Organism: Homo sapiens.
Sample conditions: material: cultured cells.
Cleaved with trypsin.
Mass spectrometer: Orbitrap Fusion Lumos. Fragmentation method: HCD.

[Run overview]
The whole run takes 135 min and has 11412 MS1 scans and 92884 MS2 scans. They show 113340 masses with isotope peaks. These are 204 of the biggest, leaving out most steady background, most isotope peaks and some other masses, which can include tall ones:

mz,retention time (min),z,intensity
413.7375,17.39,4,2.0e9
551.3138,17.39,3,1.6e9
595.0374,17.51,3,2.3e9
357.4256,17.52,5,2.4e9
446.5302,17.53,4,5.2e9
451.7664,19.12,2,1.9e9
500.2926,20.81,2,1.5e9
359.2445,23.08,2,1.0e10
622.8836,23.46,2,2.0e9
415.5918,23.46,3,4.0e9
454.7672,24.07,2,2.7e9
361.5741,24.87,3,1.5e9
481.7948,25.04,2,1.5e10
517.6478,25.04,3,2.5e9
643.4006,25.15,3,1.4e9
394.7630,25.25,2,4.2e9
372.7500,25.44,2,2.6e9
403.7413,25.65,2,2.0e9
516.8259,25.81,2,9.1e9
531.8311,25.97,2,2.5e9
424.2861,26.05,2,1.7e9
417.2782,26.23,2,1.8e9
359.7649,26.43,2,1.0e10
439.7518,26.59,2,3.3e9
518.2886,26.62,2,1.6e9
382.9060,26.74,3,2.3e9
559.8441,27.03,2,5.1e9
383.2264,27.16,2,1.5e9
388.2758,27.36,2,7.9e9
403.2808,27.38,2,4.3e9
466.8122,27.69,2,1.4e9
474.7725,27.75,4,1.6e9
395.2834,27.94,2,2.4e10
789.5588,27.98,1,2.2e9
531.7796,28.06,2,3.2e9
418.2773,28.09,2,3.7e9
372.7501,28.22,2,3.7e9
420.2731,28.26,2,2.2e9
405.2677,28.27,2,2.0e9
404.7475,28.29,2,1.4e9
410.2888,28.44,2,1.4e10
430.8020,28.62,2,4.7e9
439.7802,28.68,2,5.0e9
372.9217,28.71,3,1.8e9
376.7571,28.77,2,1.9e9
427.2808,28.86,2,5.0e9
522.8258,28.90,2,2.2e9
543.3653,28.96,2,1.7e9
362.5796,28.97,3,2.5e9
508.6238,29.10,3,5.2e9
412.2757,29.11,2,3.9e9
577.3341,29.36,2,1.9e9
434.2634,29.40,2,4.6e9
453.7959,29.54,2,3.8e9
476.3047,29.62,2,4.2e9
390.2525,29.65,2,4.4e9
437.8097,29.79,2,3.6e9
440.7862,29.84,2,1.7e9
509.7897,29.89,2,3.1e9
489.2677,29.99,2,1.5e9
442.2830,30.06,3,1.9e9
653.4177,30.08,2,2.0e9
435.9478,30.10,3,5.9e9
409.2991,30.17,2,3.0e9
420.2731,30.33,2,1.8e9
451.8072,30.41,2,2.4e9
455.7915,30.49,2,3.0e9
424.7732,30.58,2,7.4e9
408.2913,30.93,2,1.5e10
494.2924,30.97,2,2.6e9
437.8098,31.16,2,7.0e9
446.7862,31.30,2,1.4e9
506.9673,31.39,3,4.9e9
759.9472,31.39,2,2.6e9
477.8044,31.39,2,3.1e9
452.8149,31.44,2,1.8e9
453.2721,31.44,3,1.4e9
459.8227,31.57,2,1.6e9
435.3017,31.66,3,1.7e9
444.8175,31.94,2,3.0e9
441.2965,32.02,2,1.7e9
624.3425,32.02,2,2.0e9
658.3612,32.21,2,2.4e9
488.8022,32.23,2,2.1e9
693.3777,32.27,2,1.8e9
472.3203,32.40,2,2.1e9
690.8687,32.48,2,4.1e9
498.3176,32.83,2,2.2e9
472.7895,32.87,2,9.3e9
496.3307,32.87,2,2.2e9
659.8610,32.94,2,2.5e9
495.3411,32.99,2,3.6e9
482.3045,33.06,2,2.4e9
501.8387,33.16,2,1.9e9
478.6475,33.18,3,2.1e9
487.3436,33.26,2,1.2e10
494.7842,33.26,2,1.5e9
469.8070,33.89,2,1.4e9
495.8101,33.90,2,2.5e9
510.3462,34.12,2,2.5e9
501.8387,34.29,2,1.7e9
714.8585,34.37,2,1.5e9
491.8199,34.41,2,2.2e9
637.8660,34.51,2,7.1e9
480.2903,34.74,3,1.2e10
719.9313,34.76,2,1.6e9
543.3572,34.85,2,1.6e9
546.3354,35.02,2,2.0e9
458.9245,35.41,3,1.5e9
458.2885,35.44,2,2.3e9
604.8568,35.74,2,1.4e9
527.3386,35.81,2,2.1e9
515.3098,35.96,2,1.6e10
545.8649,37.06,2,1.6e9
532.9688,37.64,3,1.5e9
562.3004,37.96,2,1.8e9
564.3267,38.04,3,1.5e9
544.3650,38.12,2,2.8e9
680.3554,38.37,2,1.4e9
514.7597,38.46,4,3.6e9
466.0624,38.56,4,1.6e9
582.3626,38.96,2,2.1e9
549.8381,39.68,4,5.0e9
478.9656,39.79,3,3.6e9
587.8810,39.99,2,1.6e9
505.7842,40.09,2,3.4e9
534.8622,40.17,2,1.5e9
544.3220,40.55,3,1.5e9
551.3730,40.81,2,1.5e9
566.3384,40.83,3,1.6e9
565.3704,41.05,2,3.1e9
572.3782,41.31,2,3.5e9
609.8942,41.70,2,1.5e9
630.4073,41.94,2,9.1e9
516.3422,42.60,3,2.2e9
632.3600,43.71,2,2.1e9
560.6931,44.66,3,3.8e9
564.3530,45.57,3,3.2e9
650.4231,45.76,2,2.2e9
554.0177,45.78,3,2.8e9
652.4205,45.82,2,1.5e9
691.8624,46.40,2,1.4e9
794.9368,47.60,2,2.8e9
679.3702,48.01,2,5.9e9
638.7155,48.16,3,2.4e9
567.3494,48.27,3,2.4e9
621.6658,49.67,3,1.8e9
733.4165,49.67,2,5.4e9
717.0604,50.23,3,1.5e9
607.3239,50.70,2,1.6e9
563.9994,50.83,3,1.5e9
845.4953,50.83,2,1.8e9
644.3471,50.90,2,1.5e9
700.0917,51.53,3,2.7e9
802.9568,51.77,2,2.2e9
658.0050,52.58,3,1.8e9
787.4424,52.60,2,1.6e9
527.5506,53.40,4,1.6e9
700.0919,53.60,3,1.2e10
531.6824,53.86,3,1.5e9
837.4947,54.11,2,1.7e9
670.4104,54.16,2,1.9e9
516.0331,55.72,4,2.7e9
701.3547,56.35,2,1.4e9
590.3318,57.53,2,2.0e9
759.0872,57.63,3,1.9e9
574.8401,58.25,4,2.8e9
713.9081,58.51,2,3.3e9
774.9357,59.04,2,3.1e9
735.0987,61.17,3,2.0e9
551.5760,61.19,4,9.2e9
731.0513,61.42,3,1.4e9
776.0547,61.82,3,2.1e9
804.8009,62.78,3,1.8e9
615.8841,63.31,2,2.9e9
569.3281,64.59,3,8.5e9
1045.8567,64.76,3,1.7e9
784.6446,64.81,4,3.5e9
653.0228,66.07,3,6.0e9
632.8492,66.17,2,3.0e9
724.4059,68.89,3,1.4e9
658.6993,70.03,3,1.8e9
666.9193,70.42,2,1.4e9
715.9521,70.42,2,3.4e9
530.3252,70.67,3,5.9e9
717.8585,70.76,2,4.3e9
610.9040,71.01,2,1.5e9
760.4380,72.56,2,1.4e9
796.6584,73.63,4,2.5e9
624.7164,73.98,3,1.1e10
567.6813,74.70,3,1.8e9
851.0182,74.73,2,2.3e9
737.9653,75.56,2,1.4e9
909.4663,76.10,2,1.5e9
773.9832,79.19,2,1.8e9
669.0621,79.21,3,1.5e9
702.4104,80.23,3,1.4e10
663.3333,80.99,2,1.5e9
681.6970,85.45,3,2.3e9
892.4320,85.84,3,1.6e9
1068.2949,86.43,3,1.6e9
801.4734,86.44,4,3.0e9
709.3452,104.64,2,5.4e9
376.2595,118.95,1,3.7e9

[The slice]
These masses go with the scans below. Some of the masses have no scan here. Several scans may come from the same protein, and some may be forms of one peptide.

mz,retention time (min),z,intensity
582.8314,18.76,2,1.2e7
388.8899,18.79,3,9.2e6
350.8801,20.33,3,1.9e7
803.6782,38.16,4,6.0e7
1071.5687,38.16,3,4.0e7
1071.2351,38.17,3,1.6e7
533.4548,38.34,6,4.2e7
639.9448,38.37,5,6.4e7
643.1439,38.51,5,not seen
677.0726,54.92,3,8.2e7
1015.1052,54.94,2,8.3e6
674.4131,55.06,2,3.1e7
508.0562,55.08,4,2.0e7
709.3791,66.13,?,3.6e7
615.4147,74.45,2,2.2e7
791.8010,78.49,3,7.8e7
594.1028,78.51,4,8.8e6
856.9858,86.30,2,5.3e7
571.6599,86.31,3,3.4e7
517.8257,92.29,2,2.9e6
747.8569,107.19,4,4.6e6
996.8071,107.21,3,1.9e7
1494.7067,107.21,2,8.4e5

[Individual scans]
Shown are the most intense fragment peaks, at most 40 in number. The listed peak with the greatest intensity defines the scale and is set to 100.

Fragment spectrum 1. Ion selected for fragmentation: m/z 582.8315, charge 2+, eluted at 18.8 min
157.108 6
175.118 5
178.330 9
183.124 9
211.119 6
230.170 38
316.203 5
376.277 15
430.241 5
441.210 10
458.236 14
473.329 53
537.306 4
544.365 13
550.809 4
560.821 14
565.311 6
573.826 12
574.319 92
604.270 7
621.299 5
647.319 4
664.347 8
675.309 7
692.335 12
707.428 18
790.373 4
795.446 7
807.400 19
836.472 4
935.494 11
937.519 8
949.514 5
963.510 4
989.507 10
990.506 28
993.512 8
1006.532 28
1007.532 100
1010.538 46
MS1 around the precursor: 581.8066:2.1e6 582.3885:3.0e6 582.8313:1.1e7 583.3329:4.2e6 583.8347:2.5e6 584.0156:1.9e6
Possible sequences:
1) RATEYAPK[TMT6plex], probability 99%
Interpreted peaks:
y1: 376.277
y2: 473.329
y3: 544.365
y4: 707.428
y5: 836.472
y6: 937.519
b4: 458.236
b5: 621.299
b6: 692.335
b2-NH3: 211.119
b4-NH3: 441.210
b5-NH3: 604.270
b6-NH3: 675.309
a4: 430.241
prec-H2O²⁺: 573.826
prec-NH3²⁺: 574.319
whole tag: 230.170

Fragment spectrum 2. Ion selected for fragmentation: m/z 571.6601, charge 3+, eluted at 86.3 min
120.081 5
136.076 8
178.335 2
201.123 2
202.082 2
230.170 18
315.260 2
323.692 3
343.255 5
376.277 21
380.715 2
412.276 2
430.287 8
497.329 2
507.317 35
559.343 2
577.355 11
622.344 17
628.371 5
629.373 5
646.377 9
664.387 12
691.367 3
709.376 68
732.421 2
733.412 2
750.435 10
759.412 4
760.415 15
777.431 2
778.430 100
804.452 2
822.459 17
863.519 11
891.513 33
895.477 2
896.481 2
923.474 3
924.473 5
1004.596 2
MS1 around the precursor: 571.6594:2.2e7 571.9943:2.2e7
Possible sequences:
1) [TMT6plex]-ISFSNIISDMK[TMT6plex], probability 99%
Interpreted peaks:
y1: 376.277
y2: 507.317
y3: 622.344
y4: 709.376
y5: 822.459
b1: 343.255
b2: 430.287
b3: 577.355
b4: 664.387
b5: 778.430
b6: 891.513
b7: 1004.596
y4-H2O: 691.367
y5-H2O: 804.452
b2-H2O: 412.276
b3-H2O: 559.343
b4-H2O: 646.377
b5-H2O: 760.415
a1: 315.260
a5: 750.435
a6: 863.519
int. IS: 201.123
int. SN: 202.082
Imm-F: 120.081
whole tag: 230.170

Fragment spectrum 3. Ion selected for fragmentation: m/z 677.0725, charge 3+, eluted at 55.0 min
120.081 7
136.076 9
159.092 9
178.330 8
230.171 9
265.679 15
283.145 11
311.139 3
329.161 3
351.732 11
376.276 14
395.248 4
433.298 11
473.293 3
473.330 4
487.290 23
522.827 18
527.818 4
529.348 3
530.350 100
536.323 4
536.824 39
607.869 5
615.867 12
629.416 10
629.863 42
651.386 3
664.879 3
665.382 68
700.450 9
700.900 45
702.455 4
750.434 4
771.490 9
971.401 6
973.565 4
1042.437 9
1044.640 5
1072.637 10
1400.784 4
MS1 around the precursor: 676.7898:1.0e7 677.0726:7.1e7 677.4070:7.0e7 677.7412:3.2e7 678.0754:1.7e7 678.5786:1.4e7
Possible sequences:
1) [TMT6plex]-K[TMT6plex]DSPSVWAAVPGK[TMT6plex], probability 99%
Interpreted peaks:
y1: 376.276
y2: 433.298
y3: 530.350
y3²⁺: 265.679
y4: 629.416
y5: 700.450
y6: 771.490
b2: 702.455
b2²⁺: 351.732
b3²⁺: 395.248
b5: 973.565
b5²⁺: 487.290
b6: 1072.637
b6²⁺: 536.824
b7²⁺: 629.863
b8²⁺: 665.382
b9: 1400.784
b9²⁺: 700.900
b10²⁺: 750.434
b6-H2O²⁺: 527.818
a6: 1044.640
int. WAA: 329.161
Imm-W: 159.092
whole tag: 230.171

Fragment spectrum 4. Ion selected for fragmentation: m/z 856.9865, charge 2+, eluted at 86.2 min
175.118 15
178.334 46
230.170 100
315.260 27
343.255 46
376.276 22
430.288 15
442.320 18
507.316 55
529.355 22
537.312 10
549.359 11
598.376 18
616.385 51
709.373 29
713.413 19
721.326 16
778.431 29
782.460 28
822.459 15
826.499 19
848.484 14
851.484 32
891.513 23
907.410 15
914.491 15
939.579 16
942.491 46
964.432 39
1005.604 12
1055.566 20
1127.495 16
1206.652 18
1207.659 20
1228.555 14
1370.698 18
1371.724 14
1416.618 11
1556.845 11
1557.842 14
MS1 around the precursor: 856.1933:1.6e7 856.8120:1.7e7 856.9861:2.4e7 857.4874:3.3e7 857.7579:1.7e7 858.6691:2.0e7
Same neutral mass as scan 2, in a different charge state and at about the same time. The peaks in common include that scan's b1, b2, b5, b6, y1, y2, y4 and y5.
Possible sequences:
1) [TMT6plex]-ISFSNIISDMK[TMT6plex], probability 99%
Interpreted peaks:
y1: 376.276
y2: 507.316
y4: 709.373
y5: 822.459
b1: 343.255
b2: 430.288
b5: 778.431
b6: 891.513
b9: 1206.652
a1: 315.260
a3: 549.359
whole tag: 230.170
b9 13C: 1207.659

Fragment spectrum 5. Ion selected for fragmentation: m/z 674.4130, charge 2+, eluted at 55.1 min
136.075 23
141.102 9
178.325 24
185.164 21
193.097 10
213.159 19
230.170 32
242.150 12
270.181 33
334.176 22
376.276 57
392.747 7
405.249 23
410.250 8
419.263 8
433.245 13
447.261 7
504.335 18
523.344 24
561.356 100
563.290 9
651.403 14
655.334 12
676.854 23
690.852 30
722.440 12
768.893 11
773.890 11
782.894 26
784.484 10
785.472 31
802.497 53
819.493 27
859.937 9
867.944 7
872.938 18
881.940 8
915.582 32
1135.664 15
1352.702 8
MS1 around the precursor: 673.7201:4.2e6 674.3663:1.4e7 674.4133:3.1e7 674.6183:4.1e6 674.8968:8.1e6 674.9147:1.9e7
Possible sequences:
1) VLGYIQLGQK[TMT6plex], probability 99%
Interpreted peaks:
y1: 376.276
y2: 504.335
y3: 561.356
y5: 802.497
y6: 915.582
y8: 1135.664
b2: 213.159
b3: 270.181
b4: 433.245
y5-NH3: 785.472
a2: 185.164
a4: 405.249
int. IQ: 242.150
int. LGY: 334.176
int. LGYI: 447.261
Imm-Y: 136.075
whole tag: 230.170

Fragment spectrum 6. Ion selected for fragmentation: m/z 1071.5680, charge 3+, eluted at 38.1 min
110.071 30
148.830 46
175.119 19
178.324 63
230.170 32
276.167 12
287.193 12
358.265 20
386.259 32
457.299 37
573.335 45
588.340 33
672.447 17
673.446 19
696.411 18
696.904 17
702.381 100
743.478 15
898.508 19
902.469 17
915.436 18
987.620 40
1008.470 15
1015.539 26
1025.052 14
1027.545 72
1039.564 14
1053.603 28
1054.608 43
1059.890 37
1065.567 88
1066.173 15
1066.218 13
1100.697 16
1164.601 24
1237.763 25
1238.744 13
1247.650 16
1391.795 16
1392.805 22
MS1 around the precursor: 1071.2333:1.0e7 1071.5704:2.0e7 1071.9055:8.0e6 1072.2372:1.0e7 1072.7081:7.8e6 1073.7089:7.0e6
Possible sequences:
1) [TMT6plex]-GVAMNPVEHP[Oxidation]FGGGNHQHIGK[TMT6plex]PSTIR isolated at M+1, probability 85%
2) [TMT6plex]-GVAMNPVEHPFGGGNH[Oxidation]QHIGK[TMT6plex]PSTIR isolated at M+1, probability 10%
Interpreted peaks for the first candidate:
y1: 175.119
y5: 573.335
y7: 987.620
y8: 1100.697
y9: 1237.763
b1: 287.193
b2: 386.259
b3: 457.299
b4: 588.340
b5: 702.381
b7: 898.508
b8: 1027.545
b9: 1164.601
y17-H2O²⁺: 1015.539
b16-NH3²⁺: 915.436
a2: 358.265
prec-NH3³⁺: 1065.567
Imm-H: 110.071
whole tag: 230.170

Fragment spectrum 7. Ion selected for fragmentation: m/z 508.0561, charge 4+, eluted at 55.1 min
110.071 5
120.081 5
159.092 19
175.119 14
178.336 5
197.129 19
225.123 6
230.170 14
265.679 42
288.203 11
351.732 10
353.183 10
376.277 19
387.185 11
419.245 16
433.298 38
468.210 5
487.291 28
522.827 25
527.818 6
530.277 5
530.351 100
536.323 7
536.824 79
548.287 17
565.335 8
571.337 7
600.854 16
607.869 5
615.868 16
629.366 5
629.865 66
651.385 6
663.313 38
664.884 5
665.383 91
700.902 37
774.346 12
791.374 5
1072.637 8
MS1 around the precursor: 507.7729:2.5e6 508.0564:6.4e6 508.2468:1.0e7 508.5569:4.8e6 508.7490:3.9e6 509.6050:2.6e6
Same neutral mass as scan 3, in a different charge state and at about the same time. Shared peaks include scan 3's b6²⁺, b7²⁺, b8²⁺, b9²⁺, y1, y2, y3 and y3²⁺.
Possible sequences:
1) [TMT6plex]-K[TMT6plex]DSPSVWAAVPGK[TMT6plex], probability 99%
Interpreted peaks:
y1: 376.277
y2: 433.298
y3: 530.351
y3²⁺: 265.679
b2²⁺: 351.732
b5²⁺: 487.291
b6: 1072.637
b6²⁺: 536.824
b7²⁺: 629.865
b8²⁺: 665.383
b9²⁺: 700.902
b6-H2O²⁺: 527.818
int. VP: 197.129
Imm-W: 159.092
whole tag: 230.170

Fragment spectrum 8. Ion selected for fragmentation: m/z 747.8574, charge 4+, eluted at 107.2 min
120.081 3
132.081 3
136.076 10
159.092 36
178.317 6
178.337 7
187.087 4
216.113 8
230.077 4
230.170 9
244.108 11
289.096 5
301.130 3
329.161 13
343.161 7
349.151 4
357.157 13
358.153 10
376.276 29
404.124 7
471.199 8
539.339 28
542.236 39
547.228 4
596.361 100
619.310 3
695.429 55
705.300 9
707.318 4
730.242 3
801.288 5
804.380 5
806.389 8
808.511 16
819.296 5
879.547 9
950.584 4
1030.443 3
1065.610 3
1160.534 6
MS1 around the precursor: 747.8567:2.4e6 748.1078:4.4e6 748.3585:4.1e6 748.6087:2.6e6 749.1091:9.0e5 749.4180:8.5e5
Possible sequences:
1) [Acetyl]-AGWNAYIDNLMADGTC[Carbamidomethyl]QDAAIVGYK[TMT6plex], probability 99%
Interpreted peaks:
y1: 376.276
y2: 539.339
y3: 596.361
y4: 695.429
y5: 808.511
y6: 879.547
y7: 950.584
y8: 1065.610
b3: 357.157
b4: 471.199
b5: 542.236
b6: 705.300
b10: 1160.534
a3: 329.161
int. GW-CO: 216.113
int. DN: 230.077
int. GW: 244.108
int. C[Carbamidomethyl]Q: 289.096
int. WN: 301.130
int. IDN: 343.161
int. NAY: 349.151
int. GWN: 358.153
int. C[Carbamidomethyl]QD: 404.124
Imm-Y: 136.076
Imm-W: 159.092
whole tag: 230.170

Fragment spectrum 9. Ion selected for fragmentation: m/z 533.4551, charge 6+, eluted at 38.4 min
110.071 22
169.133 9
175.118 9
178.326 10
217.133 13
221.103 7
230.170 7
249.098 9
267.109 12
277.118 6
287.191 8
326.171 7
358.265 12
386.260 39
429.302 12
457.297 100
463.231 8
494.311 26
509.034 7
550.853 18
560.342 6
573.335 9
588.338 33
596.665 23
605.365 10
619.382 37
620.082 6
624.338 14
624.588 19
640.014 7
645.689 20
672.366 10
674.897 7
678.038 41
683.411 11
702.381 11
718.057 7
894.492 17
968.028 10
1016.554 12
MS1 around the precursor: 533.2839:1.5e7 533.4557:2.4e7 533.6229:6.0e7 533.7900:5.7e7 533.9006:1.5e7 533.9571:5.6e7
Possible sequences:
1) [TMT6plex]-GVAMNPVEHPFGGGNHQHIGK[TMT6plex]PSTIR, probability 99%
Interpreted peaks:
y1: 175.118
y5: 573.335
y7²⁺: 494.311
y8²⁺: 550.853
y9²⁺: 619.382
y10²⁺: 683.411
y15²⁺: 894.492
y15³⁺: 596.665
y16²⁺: 968.028
y16³⁺: 645.689
y17²⁺: 1016.554
y17³⁺: 678.038
b1: 287.191
b2: 386.260
b3: 457.297
b4: 588.338
b5: 702.381
y10-NH3²⁺: 674.897
a2: 358.265
a3: 429.302
a4: 560.342
int. EH-H2O: 249.098
int. EH: 267.109
int. PVE: 326.171
int. PVEH: 463.231
Imm-H: 110.071
whole tag: 230.170

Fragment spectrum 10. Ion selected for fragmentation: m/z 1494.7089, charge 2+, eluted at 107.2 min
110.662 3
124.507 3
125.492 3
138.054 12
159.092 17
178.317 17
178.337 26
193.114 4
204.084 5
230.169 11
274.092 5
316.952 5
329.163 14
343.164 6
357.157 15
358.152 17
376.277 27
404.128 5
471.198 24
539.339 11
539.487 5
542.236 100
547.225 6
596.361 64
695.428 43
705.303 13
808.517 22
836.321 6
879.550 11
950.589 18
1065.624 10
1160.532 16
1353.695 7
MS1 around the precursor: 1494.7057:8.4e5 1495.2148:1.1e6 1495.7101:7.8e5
Same neutral mass as scan 8, in a different charge state and at about the same time. The peaks in common include that scan's y1, y2, y3, y4, y5, y6, y7 and y8.
Possible sequences:
1) [Acetyl]-AGWNAYIDNLMADGTC[Carbamidomethyl]QDAAIVGYK[TMT6plex], probability 99%
Interpreted peaks:
y1: 376.277
y2: 539.339
y3: 596.361
y4: 695.428
y5: 808.517
y6: 879.550
y7: 950.589
y8: 1065.624
y10: 1353.695
b3: 357.157
b4: 471.198
b5: 542.236
b6: 705.303
b10: 1160.532
a3: 329.163
int. IDN: 343.164
int. GWN: 358.152
Imm-W: 159.092
whole tag: 230.169

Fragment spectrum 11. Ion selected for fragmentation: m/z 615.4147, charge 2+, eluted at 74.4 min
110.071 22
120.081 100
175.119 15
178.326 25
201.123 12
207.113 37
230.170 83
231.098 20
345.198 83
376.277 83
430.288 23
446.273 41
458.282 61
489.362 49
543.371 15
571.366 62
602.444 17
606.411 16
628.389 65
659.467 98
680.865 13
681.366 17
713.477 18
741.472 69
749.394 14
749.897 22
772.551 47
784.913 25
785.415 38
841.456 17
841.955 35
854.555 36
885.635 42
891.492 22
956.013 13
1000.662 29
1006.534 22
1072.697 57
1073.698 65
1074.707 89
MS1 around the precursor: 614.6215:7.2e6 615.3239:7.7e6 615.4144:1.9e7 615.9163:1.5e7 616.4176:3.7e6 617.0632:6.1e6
Possible sequences:
1) [TMT6plex]-DLLGIIK[TMT6plex], probability 90%
2) [TMT6plex]-DLLGLLK[TMT6plex], probability 5%
Interpreted peaks for the first candidate:
y1: 376.277
y2: 489.362
y3: 602.444
y4: 659.467
y5: 772.551
y6: 885.635
b1: 345.198
b2: 458.282
b3: 571.366
b4: 628.389
b5: 741.472
b6: 854.555
a2: 430.288
a3: 543.371
a5: 713.477
prec-H2O²⁺: 606.411
whole tag: 230.170

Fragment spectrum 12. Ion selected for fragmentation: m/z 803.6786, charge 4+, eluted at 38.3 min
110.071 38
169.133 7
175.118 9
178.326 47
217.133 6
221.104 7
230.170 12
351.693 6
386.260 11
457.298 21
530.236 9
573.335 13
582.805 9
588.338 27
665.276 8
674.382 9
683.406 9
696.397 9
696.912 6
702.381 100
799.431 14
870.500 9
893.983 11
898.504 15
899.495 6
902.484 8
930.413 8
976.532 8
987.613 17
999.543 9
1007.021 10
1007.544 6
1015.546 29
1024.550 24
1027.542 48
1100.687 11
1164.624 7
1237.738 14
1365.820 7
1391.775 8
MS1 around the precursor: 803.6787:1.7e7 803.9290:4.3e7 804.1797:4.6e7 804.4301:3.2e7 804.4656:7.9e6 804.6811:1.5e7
Against scan 9, the neutral mass is about 16.00 Da heavier. The peaks in common include that scan's b2, b3, b4, b5, y1, y5 and y10²⁺. Shifted by that mass, divided by the ion's charge: scan 9's y15²⁺ to 902.484, y17²⁺ to 1024.550.
Possible sequences:
1) [TMT6plex]-GVAMNPVEHPFGGGNH[Oxidation]QHIGK[TMT6plex]PSTIR, probability 90%
2) [TMT6plex]-GVAMNPVEHP[Oxidation]FGGGNHQHIGK[TMT6plex]PSTIR, probability 5%
Interpreted peaks for the first candidate:
y1: 175.118
y5: 573.335
y7: 987.613
y8: 1100.687
y10: 1365.820
y10²⁺: 683.406
y15²⁺: 902.484
y17²⁺: 1024.550
b2: 386.260
b3: 457.298
b4: 588.338
b5: 702.381
b6: 799.431
b7: 898.504
b8: 1027.542
b9²⁺: 582.805
y15-NH3²⁺: 893.983
y17-H2O²⁺: 1015.546
a5: 674.382
a7: 870.500
a8: 999.543
int. PFGGGN: 530.236
Imm-H: 110.071
whole tag: 230.170

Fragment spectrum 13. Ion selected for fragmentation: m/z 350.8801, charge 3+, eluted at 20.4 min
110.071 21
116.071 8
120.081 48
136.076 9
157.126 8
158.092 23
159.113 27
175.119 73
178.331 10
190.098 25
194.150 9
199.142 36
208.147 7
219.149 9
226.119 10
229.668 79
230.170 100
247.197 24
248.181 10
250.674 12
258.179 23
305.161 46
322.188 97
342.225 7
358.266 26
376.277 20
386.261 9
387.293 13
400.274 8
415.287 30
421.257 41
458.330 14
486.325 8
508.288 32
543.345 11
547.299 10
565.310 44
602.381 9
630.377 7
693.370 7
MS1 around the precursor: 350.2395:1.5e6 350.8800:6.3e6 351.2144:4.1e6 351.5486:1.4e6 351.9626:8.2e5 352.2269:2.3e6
Possible sequences:
1) K[TMT6plex]GAGSVFR, probability 55%
2) [TMT6plex]-KGAGSVFR, probability 40%
Interpreted peaks for the first candidate:
y1: 175.119
y2: 322.188
y3: 421.257
y4: 508.288
y5: 565.310
y7: 693.370
b2: 415.287
b2²⁺: 208.147
b3: 486.325
b4: 543.345
b5: 630.377
y1-NH3: 158.092
y2-NH3: 305.161
y5-H2O: 547.299
b2-H2O²⁺: 199.142
a2: 387.293
a3: 458.330
a5: 602.381
Imm-F: 120.081
whole tag: 230.170

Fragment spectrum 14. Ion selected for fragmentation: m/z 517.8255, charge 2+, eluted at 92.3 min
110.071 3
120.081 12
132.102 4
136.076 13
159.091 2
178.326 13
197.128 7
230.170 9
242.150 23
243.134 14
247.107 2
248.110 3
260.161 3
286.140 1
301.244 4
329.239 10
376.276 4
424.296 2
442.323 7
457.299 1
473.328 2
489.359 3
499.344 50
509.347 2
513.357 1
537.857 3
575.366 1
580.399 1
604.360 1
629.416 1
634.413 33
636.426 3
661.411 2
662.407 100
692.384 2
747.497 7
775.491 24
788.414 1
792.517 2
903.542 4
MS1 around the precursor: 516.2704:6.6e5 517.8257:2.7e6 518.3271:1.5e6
Possible sequences:
1) [TMT6plex]-VLGYIQL, probability 99%
Interpreted peaks:
y1: 132.102
y2: 260.161
b1: 329.239
b2: 442.323
b3: 499.344
b4: 662.407
b5: 775.491
b6: 903.542
y2-H2O: 242.150
y2-NH3: 243.134
a1: 301.244
a4: 634.413
a5: 747.497
Imm-Y: 136.076
whole tag: 230.170

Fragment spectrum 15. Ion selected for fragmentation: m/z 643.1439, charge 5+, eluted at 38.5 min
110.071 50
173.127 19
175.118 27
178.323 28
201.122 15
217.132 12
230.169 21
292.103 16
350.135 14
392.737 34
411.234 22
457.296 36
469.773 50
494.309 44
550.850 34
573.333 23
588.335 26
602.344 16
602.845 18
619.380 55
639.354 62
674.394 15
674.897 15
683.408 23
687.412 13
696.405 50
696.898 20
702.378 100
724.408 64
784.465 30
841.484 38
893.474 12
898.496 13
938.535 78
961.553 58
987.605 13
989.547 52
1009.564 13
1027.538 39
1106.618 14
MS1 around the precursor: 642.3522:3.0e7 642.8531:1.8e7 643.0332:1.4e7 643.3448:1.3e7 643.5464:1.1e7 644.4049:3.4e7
Possible sequences:
1) [TMT6plex]-GVAMNPVEH[Oxidation]PFGGGNHQHIGK[TMT6plex]PSTIR, probability 40%
2) [TMT6plex]-GVAMNPVEHPFGGGNH[Oxidation]QHIGK[TMT6plex]PSTIR, probability 40%
3) [TMT6plex]-GVAMNPVEHP[Oxidation]FGGGNHQHIGK[TMT6plex]PSTIR, probability 10%
Interpreted peaks for the first candidate:
y1: 175.118
y5: 573.333
y7: 987.605
y7²⁺: 494.309
y8²⁺: 550.850
y9²⁺: 619.380
y10²⁺: 683.408
b3: 457.296
b4: 588.335
b5: 702.378
b7: 898.496
b8: 1027.538
y10-NH3²⁺: 674.897
Imm-H: 110.071
whole tag: 230.169

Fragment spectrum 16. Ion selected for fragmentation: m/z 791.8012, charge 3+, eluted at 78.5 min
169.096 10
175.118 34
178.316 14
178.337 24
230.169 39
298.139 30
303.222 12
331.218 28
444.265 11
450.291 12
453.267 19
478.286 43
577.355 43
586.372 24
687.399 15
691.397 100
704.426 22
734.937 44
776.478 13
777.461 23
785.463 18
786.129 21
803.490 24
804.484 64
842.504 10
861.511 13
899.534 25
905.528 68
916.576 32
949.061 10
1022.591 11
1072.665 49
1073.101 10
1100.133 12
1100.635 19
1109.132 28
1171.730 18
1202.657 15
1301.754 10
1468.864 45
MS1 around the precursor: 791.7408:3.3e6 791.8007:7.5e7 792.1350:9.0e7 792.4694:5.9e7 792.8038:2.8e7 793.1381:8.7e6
Possible sequences:
1) [TMT6plex]-TFVNITPAEVGVLVGK[TMT6plex]DR, probability 99%
Interpreted peaks:
y1: 175.118
y4: 704.426
y5: 803.490
y6: 916.576
y8: 1072.665
y9: 1171.730
y9²⁺: 586.372
y12: 1468.864
y12²⁺: 734.937
y13²⁺: 785.463
b1: 331.218
b2: 478.286
b3: 577.355
b4: 691.397
b5: 804.484
b6: 905.528
b9: 1202.657
b17²⁺: 1100.133
y4-NH3: 687.399
a1: 303.222
a2: 450.291
prec-NH3³⁺: 786.129
int. PA: 169.096
int. PAE: 298.139
whole tag: 230.169
b17²⁺ 13C: 1100.635

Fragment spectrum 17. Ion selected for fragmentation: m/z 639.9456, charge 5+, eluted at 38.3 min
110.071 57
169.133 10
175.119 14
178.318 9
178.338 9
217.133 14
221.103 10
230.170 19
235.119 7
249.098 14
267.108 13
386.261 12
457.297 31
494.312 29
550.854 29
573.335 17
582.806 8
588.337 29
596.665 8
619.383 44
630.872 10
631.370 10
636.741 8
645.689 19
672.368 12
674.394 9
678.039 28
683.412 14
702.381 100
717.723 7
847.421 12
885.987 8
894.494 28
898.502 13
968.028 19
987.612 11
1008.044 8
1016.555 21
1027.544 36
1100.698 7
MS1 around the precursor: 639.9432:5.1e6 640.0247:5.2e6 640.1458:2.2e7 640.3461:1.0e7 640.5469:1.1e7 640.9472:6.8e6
The same neutral mass as scan 9, in a different charge state and at about the same time. The peaks in common include scan 9's y9²⁺, y10²⁺, y15²⁺, y15³⁺, y16²⁺, y16³⁺, y17²⁺ and y17³⁺.
Possible sequences:
1) [TMT6plex]-GVAMNPVEHPFGGGNHQHIGK[TMT6plex]PSTIR, probability 99%
Interpreted peaks:
y1: 175.119
y5: 573.335
y7: 987.612
y7²⁺: 494.312
y8: 1100.698
y8²⁺: 550.854
y9²⁺: 619.383
y10²⁺: 683.412
y15²⁺: 894.494
y15³⁺: 596.665
y16²⁺: 968.028
y16³⁺: 645.689
y17²⁺: 1016.555
y17³⁺: 678.039
b2: 386.261
b3: 457.297
b4: 588.337
b5: 702.381
b7: 898.502
b8: 1027.544
b9²⁺: 582.806
b15²⁺: 847.421
y15-NH3²⁺: 885.987
y17-NH3²⁺: 1008.044
int. HP: 235.119
int. EH-H2O: 249.098
int. EH: 267.108
Imm-H: 110.071
whole tag: 230.170

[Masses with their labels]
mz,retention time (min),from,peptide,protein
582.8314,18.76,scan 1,RATEYAPK[TMT6plex],MRPS31
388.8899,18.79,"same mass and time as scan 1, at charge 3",RATEYAPK[TMT6plex],MRPS31
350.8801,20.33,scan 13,K[TMT6plex]GAGSVFR (site uncertain),RPL8
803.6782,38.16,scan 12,[TMT6plex]-GVAMNPVEHPFGGGNH[Oxidation]QHIGK[TMT6plex]PSTIR (site uncertain),RPL8
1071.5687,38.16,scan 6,[TMT6plex]-GVAMNPVEHP[Oxidation]FGGGNHQHIGK[TMT6plex]PSTIR isolated at M+1 (site uncertain),RPL8
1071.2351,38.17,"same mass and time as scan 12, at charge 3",[TMT6plex]-GVAMNPVEHPFGGGNH[Oxidation]QHIGK[TMT6plex]PSTIR (site uncertain),RPL8
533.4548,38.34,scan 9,[TMT6plex]-GVAMNPVEHPFGGGNHQHIGK[TMT6plex]PSTIR,RPL8
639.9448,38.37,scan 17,[TMT6plex]-GVAMNPVEHPFGGGNHQHIGK[TMT6plex]PSTIR,RPL8
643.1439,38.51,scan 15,[TMT6plex]-GVAMNPVEH[Oxidation]PFGGGNHQHIGK[TMT6plex]PSTIR (site uncertain),RPL8
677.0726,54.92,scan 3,[TMT6plex]-K[TMT6plex]DSPSVWAAVPGK[TMT6plex],PFN1
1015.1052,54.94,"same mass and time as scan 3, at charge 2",[TMT6plex]-K[TMT6plex]DSPSVWAAVPGK[TMT6plex],PFN1
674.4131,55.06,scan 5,VLGYIQLGQK[TMT6plex],ALDH1B1
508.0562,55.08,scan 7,[TMT6plex]-K[TMT6plex]DSPSVWAAVPGK[TMT6plex],PFN1
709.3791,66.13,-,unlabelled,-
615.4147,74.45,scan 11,[TMT6plex]-DLLGIIK[TMT6plex],MRPS31 (or a close relative)
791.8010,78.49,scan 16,[TMT6plex]-TFVNITPAEVGVLVGK[TMT6plex]DR,PFN1
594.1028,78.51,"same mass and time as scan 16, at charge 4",[TMT6plex]-TFVNITPAEVGVLVGK[TMT6plex]DR,PFN1
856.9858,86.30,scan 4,[TMT6plex]-ISFSNIISDMK[TMT6plex],MRPS31
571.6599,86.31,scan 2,[TMT6plex]-ISFSNIISDMK[TMT6plex],MRPS31
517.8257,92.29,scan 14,[TMT6plex]-VLGYIQL,ALDH1B1
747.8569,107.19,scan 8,[Acetyl]-AGWNAYIDNLMADGTC[Carbamidomethyl]QDAAIVGYK[TMT6plex],PFN1
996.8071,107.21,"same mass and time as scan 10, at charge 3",[Acetyl]-AGWNAYIDNLMADGTC[Carbamidomethyl]QDAAIVGYK[TMT6plex],PFN1
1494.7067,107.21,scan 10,[Acetyl]-AGWNAYIDNLMADGTC[Carbamidomethyl]QDAAIVGYK[TMT6plex],PFN1

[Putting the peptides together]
- Scans 1, 2, 4 and 11: 3 peptides of Small ribosomal subunit protein mS31 (MRPS31, Q92665). These scans cover residues 98-104, 138-145 and 199-209 of its 395 residues. 1 of the peptides could also come from a close relative.
- Scans 3, 7, 8, 10 and 16: 3 peptides of Profilin-1 (PFN1, P07737). These scans cover residues 2-56 of its 140 residues.
- Scans 5 and 14: 2 peptides of Aldehyde dehydrogenase X, mitochondrial (ALDH1B1, P30837). These scans cover residues 370-379 of its 517 residues.
- Scans 6, 9, 12, 13, 15 and 17: 2 peptides of Large ribosomal subunit protein uL2 (RPL8, P62917). These scans cover residues 10-17 and 201-226 of its 257 residues.